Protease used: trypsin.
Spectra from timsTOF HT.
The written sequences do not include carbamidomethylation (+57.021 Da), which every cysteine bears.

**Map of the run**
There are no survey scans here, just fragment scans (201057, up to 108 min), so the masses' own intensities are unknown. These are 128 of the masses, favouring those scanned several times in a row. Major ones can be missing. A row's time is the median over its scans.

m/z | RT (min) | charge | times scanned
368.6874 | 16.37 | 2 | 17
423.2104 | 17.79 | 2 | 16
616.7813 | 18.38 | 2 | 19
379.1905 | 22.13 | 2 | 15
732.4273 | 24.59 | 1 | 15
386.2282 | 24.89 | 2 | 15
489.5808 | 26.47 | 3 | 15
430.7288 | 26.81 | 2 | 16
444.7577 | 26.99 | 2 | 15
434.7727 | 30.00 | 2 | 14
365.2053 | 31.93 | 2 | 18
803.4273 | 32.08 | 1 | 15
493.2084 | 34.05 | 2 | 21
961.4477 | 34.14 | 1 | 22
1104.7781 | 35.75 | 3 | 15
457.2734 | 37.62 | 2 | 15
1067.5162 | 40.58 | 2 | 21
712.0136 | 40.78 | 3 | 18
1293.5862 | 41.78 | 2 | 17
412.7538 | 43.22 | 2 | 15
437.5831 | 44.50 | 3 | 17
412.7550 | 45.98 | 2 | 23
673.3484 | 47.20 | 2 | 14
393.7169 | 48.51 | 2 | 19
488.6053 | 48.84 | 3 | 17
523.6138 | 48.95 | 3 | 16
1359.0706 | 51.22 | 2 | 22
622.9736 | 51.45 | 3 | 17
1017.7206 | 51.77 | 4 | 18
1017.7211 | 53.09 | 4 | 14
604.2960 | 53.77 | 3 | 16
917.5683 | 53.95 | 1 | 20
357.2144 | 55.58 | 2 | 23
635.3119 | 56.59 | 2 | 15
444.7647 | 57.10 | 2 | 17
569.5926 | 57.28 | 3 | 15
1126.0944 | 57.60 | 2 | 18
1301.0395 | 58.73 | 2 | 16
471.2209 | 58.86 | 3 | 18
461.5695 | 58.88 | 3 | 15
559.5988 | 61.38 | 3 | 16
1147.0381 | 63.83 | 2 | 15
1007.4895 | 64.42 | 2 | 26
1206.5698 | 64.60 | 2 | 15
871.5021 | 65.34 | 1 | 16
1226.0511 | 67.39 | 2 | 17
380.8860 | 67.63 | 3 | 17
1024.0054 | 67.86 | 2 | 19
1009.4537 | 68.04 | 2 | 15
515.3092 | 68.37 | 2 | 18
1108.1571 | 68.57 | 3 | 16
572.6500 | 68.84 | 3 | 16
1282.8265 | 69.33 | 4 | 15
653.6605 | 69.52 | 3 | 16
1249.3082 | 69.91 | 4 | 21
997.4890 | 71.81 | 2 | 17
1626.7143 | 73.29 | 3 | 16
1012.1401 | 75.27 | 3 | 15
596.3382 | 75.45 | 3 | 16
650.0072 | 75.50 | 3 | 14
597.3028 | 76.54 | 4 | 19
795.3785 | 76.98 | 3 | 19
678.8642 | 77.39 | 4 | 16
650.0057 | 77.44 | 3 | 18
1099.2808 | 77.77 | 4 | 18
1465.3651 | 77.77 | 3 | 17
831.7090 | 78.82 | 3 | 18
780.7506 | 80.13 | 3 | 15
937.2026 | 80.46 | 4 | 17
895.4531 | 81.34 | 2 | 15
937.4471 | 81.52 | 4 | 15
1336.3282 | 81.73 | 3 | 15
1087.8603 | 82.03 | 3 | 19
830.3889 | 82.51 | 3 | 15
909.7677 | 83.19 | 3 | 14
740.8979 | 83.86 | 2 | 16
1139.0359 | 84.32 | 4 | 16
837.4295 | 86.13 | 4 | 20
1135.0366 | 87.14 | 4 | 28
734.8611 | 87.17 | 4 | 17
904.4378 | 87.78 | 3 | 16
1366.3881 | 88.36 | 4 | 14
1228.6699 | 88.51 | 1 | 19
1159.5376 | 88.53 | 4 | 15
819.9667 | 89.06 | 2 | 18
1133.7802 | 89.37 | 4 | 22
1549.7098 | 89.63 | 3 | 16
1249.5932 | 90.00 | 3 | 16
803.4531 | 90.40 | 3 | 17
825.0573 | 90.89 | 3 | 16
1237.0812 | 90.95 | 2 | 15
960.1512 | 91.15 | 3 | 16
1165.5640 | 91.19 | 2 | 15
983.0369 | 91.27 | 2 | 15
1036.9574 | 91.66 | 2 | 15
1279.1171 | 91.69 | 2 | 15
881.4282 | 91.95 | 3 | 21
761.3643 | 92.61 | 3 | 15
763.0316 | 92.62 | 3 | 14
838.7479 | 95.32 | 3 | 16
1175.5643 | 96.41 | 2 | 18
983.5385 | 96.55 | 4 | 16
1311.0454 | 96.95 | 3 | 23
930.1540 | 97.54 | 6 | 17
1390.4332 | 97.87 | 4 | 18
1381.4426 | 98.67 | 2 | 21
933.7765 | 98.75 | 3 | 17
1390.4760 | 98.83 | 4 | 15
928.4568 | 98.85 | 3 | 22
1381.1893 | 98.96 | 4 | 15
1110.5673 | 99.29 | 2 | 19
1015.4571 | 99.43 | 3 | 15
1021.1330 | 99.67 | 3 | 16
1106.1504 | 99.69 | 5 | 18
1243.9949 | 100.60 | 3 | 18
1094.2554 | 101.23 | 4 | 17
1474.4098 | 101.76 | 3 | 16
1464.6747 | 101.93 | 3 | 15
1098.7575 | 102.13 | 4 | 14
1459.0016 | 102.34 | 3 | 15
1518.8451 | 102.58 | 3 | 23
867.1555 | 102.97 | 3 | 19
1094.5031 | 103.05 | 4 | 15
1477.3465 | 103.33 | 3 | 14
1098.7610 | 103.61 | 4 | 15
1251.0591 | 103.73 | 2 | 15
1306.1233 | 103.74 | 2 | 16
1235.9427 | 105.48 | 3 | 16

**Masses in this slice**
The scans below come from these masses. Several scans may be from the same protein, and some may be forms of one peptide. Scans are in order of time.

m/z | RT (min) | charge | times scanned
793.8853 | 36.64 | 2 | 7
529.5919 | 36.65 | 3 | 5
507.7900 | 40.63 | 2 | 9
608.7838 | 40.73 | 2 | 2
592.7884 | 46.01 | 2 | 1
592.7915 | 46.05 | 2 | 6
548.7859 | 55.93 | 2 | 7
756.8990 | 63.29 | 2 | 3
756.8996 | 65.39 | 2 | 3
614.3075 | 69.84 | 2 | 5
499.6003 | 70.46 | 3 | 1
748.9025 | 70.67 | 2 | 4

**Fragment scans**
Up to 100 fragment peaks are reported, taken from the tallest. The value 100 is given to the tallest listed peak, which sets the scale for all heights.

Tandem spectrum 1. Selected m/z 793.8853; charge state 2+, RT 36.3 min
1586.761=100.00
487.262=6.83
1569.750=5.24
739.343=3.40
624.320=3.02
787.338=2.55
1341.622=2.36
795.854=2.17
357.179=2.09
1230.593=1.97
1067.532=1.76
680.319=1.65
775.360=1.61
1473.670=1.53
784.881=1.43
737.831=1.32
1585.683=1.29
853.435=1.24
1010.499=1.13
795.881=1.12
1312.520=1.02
Labelled peaks: 357.18 [b3], 487.26 [y5], 624.32 [y6], 680.32 [y13++], 739.34 [y7], 784.88 [prec-H2O++], 1010.50 [y10], 1067.53 [y11], 1230.59 [y12], 1341.62 [y13-H2O], 1473.67 [y14], 1586.76 [prec]
Rank 1: LNEYGGTIDHPGGTR (secure, 99%)

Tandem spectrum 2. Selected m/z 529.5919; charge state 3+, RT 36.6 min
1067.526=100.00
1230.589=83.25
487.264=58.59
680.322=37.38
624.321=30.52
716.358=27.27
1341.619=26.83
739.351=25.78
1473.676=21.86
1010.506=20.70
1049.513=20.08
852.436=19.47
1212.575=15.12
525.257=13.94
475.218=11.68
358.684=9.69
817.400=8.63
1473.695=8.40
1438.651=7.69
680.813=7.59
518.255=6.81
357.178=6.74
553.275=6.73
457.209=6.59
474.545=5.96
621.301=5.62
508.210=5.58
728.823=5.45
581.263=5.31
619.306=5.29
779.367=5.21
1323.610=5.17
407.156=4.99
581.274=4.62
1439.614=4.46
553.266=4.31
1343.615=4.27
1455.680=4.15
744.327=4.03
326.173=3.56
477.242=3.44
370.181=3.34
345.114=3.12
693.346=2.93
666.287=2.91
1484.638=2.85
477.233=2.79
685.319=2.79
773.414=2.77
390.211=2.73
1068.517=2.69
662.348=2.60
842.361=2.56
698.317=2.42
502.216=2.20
Same neutral mass as scan 1, in a different charge state and at about the same time. Recurring here: scan 1's y5, y6, y7, y10, y11, y12, y13++ and y14.
Labelled peaks: 357.18 [b3], 370.18 [y7++], 390.21 [y4], 407.16 [internal NEY], 477.24 [y9++], 487.26 [y5], 525.26 [y11-H2O++], 624.32 [y6], 680.32 [y13++], 698.32 [b14-NH3++], 728.82 [y14-NH3++], 739.35 [y7], 852.44 [y8], 1010.51 [y10], 1049.51 [y11-H2O], 1067.53 [y11], 1212.58 [y12-H2O], 1230.59 [y12], 1341.62 [y13-H2O], 1473.68 [y14]
Rank 1: LNEYGGTIDHPGGTR (secure, 99%)

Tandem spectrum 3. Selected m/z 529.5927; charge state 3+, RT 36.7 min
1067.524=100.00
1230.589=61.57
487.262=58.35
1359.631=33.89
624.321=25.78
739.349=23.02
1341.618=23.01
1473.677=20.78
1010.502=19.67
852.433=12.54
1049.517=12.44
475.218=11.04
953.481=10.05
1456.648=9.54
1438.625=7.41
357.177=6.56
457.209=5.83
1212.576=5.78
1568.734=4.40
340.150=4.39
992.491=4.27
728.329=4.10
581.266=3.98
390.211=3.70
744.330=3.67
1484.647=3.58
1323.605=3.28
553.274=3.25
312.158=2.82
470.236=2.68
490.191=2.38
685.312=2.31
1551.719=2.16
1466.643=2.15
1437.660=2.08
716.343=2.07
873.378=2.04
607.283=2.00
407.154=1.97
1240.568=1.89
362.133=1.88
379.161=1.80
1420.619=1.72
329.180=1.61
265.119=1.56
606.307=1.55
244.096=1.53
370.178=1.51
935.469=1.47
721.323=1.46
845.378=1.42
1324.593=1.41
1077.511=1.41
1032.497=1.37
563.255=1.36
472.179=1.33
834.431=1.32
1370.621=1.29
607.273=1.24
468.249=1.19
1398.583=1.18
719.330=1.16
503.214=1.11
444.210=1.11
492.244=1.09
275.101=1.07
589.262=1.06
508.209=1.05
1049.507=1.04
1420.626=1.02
Same neutral mass as scan 1, at another charge and at about the same time. Shared peaks include scan 1's b3, y5, y6, y7, y10, y11, y12 and y14.
Labelled peaks: 329.18 [a3], 340.15 [b3-NH3], 357.18 [b3], 370.18 [y7++], 379.16 [internal YGGT], 390.21 [y4], 407.15 [internal NEY], 470.24 [y5-NH3], 487.26 [y5], 503.21 [b4-NH3], 606.31 [y6-H2O], 624.32 [y6], 728.33 [y14-H2O++], 739.35 [y7], 852.43 [y8], 935.47 [y9-H2O], 953.48 [y9], 992.49 [y10-H2O], 1010.50 [y10], 1049.52 [y11-H2O], 1067.52 [y11], 1212.58 [y12-H2O], 1230.59 [y12], 1341.62 [y13-H2O], 1359.63 [y13], 1456.65 [y14-NH3], 1473.68 [y14]
Rank 1: LNEYGGTIDHPGGTR (secure, 99%)

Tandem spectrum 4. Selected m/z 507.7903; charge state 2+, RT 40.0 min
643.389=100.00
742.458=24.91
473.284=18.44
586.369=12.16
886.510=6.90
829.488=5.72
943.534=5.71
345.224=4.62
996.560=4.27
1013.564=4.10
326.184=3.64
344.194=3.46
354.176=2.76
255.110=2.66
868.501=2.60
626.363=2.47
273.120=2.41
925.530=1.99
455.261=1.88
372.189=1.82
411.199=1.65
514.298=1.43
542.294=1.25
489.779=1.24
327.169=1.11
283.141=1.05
Labelled peaks: 255.11 [b4-H2O], 273.12 [b4], 344.19 [a5], 345.22 [y3], 354.18 [b5-H2O], 372.19 [b5], 411.20 [b6-H2O], 473.28 [y4], 514.30 [a7], 542.29 [b7], 586.37 [y5], 626.36 [y6-NH3], 643.39 [y6], 742.46 [y7], 829.49 [y8], 868.50 [y9-H2O], 886.51 [y9], 925.53 [y10-H2O], 943.53 [y10]
Rank 1: AGGSVGIQVAR (secure, 99%)

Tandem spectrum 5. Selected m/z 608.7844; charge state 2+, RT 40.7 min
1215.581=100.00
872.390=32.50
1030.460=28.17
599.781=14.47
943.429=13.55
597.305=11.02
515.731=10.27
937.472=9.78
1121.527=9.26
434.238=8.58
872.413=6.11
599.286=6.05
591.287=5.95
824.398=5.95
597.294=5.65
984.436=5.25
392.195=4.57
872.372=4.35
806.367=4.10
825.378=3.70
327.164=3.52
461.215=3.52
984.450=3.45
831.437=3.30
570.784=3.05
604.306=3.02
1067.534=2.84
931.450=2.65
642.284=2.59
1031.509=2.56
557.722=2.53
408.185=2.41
Labelled peaks: 327.16 [b4-H2O], 408.19 [y6++], 434.24 [y4], 515.73 [y9++], 597.29 [y5], 599.78 [prec-H2O++], 872.39 [y7], 943.43 [y8], 1030.46 [y9]
Rank 1: SVSAGW(diox)YSTAR (probable, 90%)

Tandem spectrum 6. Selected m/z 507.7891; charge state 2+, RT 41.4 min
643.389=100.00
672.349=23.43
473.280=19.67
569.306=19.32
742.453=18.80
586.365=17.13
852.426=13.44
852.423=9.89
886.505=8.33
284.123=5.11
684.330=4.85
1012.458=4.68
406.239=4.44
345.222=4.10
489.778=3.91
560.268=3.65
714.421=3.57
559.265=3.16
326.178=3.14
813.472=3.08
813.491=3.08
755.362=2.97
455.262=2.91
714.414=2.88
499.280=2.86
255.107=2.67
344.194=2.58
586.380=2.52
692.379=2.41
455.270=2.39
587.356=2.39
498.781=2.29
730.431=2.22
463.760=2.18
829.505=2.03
The same precursor as scan 4. The peaks in common include scan 4's y3, y4, y5, y6, y7 and y9.
Labelled peaks: 255.11 [b4-H2O], 345.22 [y3], 406.24 [y8-H2O++], 455.27 [y4-H2O], 463.76 [y10-NH3++], 473.28 [y4], 498.78 [prec-H2O++], 499.28 [prec-H2O++ 13C], 586.37 [y5], 643.39 [y6], 742.45 [y7], 886.51 [y9]
Rank 1: AGGSVGIQVAR (secure, 99%)

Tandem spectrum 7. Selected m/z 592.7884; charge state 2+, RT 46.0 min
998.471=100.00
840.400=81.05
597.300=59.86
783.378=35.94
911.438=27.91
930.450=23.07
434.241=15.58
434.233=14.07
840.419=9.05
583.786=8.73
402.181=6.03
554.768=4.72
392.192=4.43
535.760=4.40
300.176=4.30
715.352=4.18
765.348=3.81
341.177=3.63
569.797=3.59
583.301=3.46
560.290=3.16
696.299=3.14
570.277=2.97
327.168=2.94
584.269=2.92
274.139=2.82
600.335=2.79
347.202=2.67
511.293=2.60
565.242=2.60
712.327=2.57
Against scan 5, this peptide measures about 31.99 Da lighter. Recurring here: that scan's y4 and y5. Moved by the same mass, divided by the ion's charge: that scan's y6++ to 392.19, y7 to 840.40, y8 to 911.44, y9 to 998.47.
Labelled peaks: 274.14 [b3], 327.17 [b4-H2O], 347.20 [y3], 392.19 [y6++], 434.23 [y4], 583.79 [prec-H2O++], 584.27 [prec-NH3++], 597.30 [y5], 783.38 [y6], 840.40 [y7], 911.44 [y8], 998.47 [y9]
Rank 1: SVSAGWYSTAR (secure, 99%)

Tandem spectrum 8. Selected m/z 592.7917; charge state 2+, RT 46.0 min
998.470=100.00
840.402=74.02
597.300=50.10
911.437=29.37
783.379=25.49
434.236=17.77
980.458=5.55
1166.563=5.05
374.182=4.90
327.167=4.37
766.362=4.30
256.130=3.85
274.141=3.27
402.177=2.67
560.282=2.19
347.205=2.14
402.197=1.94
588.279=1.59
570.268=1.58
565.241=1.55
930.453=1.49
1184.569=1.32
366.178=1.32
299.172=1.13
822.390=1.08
Same precursor as scan 7 and at about the same time. Shared peaks include that scan's b3, y3, y4, y5, y6, y7, y8 and y9.
Labelled peaks: 256.13 [b3-H2O], 274.14 [b3], 327.17 [b4-H2O], 347.21 [y3], 402.18 [internal SAGW], 402.20 [b5], 434.24 [y4], 560.28 [a6], 570.27 [b6-H2O], 588.28 [b6], 597.30 [y5], 783.38 [y6], 822.39 [y7-H2O], 840.40 [y7], 911.44 [y8], 980.46 [y9-H2O], 998.47 [y9], 1184.57 [prec]
Rank 1: SVSAGWYSTAR (secure, 99%)

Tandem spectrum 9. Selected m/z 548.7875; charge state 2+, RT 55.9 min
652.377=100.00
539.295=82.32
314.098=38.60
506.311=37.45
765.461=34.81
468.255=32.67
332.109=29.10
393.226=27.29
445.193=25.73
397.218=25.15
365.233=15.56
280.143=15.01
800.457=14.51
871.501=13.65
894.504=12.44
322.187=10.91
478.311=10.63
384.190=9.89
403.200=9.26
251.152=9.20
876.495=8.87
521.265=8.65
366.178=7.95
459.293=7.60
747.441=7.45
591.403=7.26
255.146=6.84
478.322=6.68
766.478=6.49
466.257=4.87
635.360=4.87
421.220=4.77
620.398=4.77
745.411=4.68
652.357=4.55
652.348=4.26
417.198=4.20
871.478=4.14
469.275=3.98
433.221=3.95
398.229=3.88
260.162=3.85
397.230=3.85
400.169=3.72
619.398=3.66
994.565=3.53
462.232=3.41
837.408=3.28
Labelled peaks: 251.15 [internal HL], 260.16 [y2], 280.14 [internal AAH], 314.10 [b3-H2O], 322.19 [internal AHL], 332.11 [b3], 393.23 [internal IAAH], 397.22 [y3], 417.20 [a4], 445.19 [b4], 468.26 [y4], 539.30 [y5], 652.38 [y6], 765.46 [y7], 837.41 [b8], 876.50 [y8-H2O], 894.50 [y8]
Rank 1: DSELIAAHLQ (secure, 99%)

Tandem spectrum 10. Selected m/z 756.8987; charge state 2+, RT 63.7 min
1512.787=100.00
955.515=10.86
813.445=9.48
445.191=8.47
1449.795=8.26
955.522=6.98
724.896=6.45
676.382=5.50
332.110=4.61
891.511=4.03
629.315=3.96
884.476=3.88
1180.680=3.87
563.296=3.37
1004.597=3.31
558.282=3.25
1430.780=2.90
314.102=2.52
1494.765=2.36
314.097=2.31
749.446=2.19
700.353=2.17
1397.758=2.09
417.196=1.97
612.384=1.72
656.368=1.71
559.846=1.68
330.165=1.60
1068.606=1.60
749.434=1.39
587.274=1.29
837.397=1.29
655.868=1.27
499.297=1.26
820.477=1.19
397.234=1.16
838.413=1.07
Compared with scan 9, this peptide measures about 416.22 Da heavier. The peaks in common include scan 9's b3 and b4. Shifted by that mass: that scan's y2 to 676.38 (y5 here), y3 to 813.45 (y6 here), y4 to 884.48 (y7 here), y5 to 955.52 (y8 here), y6 to 1068.61 (y9 here).
Labelled peaks: 314.10 [b3-H2O], 330.17 [internal SEL], 332.11 [b3], 417.20 [a4], 445.19 [b4], 499.30 [y4-CH4SO], 558.28 [b5], 563.30 [y4], 612.38 [y5-CH4SO], 629.32 [b6], 655.87 [y11++], 656.37 [y11++ 13C], 676.38 [y5], 700.35 [b7], 724.90 [prec-CH4SO++], 749.45 [y6-CH4SO], 813.45 [y6], 820.48 [y7-CH4SO], 884.48 [y7], 891.51 [y8-CH4SO], 955.52 [y8], 1004.60 [y9-CH4SO], 1068.61 [y9], 1397.76 [y12], 1512.79 [prec]
Rank 1: DSELIAAHLQM(ox)LR (secure, 99%)

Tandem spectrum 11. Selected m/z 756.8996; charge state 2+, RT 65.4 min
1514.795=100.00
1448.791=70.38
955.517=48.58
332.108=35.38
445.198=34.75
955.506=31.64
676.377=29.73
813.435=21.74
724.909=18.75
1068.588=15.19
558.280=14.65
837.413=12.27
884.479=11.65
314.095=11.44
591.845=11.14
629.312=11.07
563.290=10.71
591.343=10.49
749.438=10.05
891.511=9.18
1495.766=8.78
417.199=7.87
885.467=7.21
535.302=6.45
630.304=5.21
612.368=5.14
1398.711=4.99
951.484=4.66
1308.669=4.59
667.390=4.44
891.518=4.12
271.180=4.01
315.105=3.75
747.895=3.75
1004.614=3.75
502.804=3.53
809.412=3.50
The same precursor as scan 10, but 2 min later. Recurring here: scan 10's b5, b6, y4, y5, y6, y7, y8 and y9.
Labelled peaks: 271.18 [y2-NH3], 314.10 [b3-H2O], 332.11 [b3], 417.20 [a4], 445.20 [b4], 558.28 [b5], 563.29 [y4], 591.34 [y10++], 591.85 [y10++ 13C], 629.31 [b6], 676.38 [y5], 747.90 [prec-H2O++], 749.44 [y6-CH4SO], 809.41 [a8], 813.44 [y6], 837.41 [b8], 884.48 [y7], 891.51 [y8-CH4SO], 955.52 [y8], 1068.59 [y9]
Rank 1: DSELIAAHLQM(ox)LR (secure, 99%)

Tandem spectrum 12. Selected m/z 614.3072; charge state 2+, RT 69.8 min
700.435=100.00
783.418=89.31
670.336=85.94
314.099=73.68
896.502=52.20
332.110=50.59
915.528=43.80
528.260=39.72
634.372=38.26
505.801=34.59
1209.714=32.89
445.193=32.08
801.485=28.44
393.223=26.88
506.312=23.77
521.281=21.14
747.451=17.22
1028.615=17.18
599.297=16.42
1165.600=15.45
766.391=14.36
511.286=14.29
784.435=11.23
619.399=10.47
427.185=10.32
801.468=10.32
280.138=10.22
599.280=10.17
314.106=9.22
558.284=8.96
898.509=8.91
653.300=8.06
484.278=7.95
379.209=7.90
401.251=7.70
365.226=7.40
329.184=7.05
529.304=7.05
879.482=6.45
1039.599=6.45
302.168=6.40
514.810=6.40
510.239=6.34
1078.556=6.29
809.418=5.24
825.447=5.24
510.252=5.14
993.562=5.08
Against scan 9, this peptide measures about 131.04 Da heavier. The peaks in common include that scan's b3 and b4. Moved by the same mass: scan 9's y3 to 528.26 (y4 here), y4 to 599.30 (y5 here), y5 to 670.34 (y6 here), y6 to 783.42 (y7 here), y7 to 896.50 (y8 here).
Labelled peaks: 314.10 [b3-H2O], 332.11 [b3], 379.21 [internal HLQ], 393.22 [internal IAAH], 427.19 [b4-H2O], 445.19 [b4], 510.25 [y4-H2O], 528.26 [y4], 599.30 [y5], 670.34 [y6], 766.39 [y7-NH3], 783.42 [y7], 879.48 [y8-NH3], 896.50 [y8], 1078.56 [b10]
Rank 1: DSELIAAHLQM (secure, 99%)

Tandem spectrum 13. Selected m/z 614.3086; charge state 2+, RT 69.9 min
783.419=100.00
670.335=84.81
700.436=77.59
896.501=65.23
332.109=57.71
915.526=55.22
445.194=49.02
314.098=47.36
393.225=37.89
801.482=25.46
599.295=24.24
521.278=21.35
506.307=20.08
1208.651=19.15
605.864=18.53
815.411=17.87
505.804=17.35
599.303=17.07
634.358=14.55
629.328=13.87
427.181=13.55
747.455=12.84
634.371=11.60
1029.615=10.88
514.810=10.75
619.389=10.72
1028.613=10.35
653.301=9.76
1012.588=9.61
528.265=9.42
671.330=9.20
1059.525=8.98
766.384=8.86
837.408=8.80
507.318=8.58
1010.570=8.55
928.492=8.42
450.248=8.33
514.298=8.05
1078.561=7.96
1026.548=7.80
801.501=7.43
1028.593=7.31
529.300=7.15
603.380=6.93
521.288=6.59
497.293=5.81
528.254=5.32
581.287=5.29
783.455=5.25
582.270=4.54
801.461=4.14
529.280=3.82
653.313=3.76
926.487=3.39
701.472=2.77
Same precursor as scan 12 and at about the same time. The peaks in common include scan 12's b3, b4, b10, y4, y5, y6, y7 and y8.
Labelled peaks: 314.10 [b3-H2O], 332.11 [b3], 393.23 [internal IAAH], 427.18 [b4-H2O], 445.19 [b4], 450.25 [internal AHLQ], 528.27 [y4], 582.27 [y5-NH3], 599.30 [y5], 653.31 [y6-NH3], 670.34 [y6], 766.38 [y7-NH3], 783.42 [y7], 837.41 [b8], 896.50 [y8], 1078.56 [b10]
Rank 1: DSELIAAHLQM (secure, 99%)

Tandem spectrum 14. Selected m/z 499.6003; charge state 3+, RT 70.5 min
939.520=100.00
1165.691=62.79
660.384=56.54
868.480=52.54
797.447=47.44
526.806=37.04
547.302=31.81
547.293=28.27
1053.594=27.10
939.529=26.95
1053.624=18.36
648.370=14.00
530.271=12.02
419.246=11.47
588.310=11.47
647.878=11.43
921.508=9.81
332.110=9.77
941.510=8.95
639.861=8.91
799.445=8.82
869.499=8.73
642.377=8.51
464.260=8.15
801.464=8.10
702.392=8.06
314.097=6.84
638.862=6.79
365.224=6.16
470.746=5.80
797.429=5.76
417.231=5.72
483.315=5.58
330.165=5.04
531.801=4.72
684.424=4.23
Against scan 10, the neutral mass is about 16.00 Da lighter. Shared peaks include scan 10's b3. Shifted by that mass: scan 10's y4 to 547.30, y5 to 660.38, y6 to 797.45, y7 to 868.48, y8 to 939.52.
Labelled peaks: 314.10 [b3-H2O], 330.17 [internal SEL], 332.11 [b3], 419.25 [y3], 526.81 [y9++], 530.27 [y4-NH3], 547.30 [y4], 638.86 [y11-H2O++], 647.88 [y11++], 660.38 [y5], 797.45 [y6], 868.48 [y7], 939.52 [y8], 1165.69 [y10]
Rank 1: DSELIAAHLQMLR (secure, 99%)

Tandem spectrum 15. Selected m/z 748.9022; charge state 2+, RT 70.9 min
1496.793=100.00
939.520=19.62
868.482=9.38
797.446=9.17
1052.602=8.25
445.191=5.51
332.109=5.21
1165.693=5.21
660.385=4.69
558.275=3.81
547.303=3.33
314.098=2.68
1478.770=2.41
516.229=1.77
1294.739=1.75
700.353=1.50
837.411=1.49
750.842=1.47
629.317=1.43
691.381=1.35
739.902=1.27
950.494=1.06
The same neutral mass as scan 14, at another charge and at about the same time. The peaks in common include scan 14's b3, y4, y5, y6, y7, y8 and y10.
Labelled peaks: 314.10 [b3-H2O], 332.11 [b3], 445.19 [b4], 547.30 [y4], 558.28 [b5], 629.32 [b6], 660.39 [y5], 691.38 [y12++], 700.35 [b7], 739.90 [prec-H2O++], 797.45 [y6], 837.41 [b8], 868.48 [y7], 939.52 [y8], 950.49 [b9], 1052.60 [y9], 1165.69 [y10], 1294.74 [y11], 1496.79 [prec]
Rank 1: DSELIAAHLQMLR (secure, 99%)

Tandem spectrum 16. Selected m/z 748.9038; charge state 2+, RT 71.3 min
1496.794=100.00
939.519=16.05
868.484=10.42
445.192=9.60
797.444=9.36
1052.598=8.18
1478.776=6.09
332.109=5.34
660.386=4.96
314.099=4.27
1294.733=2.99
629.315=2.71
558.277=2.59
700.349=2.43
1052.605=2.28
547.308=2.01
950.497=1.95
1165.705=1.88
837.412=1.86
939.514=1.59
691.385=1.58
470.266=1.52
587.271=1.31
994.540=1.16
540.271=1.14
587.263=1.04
Same precursor as scan 15 and at about the same time. Shared peaks include that scan's y4, y5, y6, y7, y8, y9, y11 and y12++.
Labelled peaks: 314.10 [b3-H2O], 332.11 [b3], 445.19 [b4], 470.27 [y8++], 540.27 [b5-H2O], 547.31 [y4], 558.28 [b5], 629.32 [b6], 660.39 [y5], 691.39 [y12++], 700.35 [b7], 797.44 [y6], 837.41 [b8], 868.48 [y7], 939.52 [y8], 950.50 [b9], 1052.61 [y9], 1294.73 [y11], 1496.79 [prec]
Rank 1: DSELIAAHLQMLR (secure, 99%)

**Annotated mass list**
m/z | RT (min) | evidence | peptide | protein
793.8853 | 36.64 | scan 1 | LNEYGGTIDHPGGTR | Phage protein (A0A6M4B773)
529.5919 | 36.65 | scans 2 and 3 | LNEYGGTIDHPGGTR | Phage protein (A0A6M4B773)
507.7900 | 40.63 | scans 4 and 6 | AGGSVGIQVAR | Phage protein (A0A6M4B773)
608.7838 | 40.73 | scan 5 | SVSAGW(diox)YSTAR | Phage protein (A0A6M4B773)
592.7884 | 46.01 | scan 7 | SVSAGWYSTAR | Phage protein (A0A6M4B773)
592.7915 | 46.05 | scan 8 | SVSAGWYSTAR | Phage protein (A0A6M4B773)
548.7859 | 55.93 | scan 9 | DSELIAAHLQ | Phage protein (A0A6M4B773)
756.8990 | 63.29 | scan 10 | DSELIAAHLQM(ox)LR | Phage protein (A0A6M4B773)
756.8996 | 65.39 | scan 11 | DSELIAAHLQM(ox)LR | Phage protein (A0A6M4B773)
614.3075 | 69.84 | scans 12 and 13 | DSELIAAHLQM | Phage protein (A0A6M4B773)
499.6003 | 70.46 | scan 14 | DSELIAAHLQMLR | Phage protein (A0A6M4B773)
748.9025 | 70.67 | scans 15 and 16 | DSELIAAHLQMLR | Phage protein (A0A6M4B773)

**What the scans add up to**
- Scans 1, 2, 3, 4, 5, 6, 7, 8, 9, 10, 11, 12, 13, 14, 15 and 16: 6 peptides of Phage protein (A0A6M4B773, Pseudomonas phage Epa15). These scans cover residues 6-18, 24-34, 39-49 and 53-67 of its 193 residues.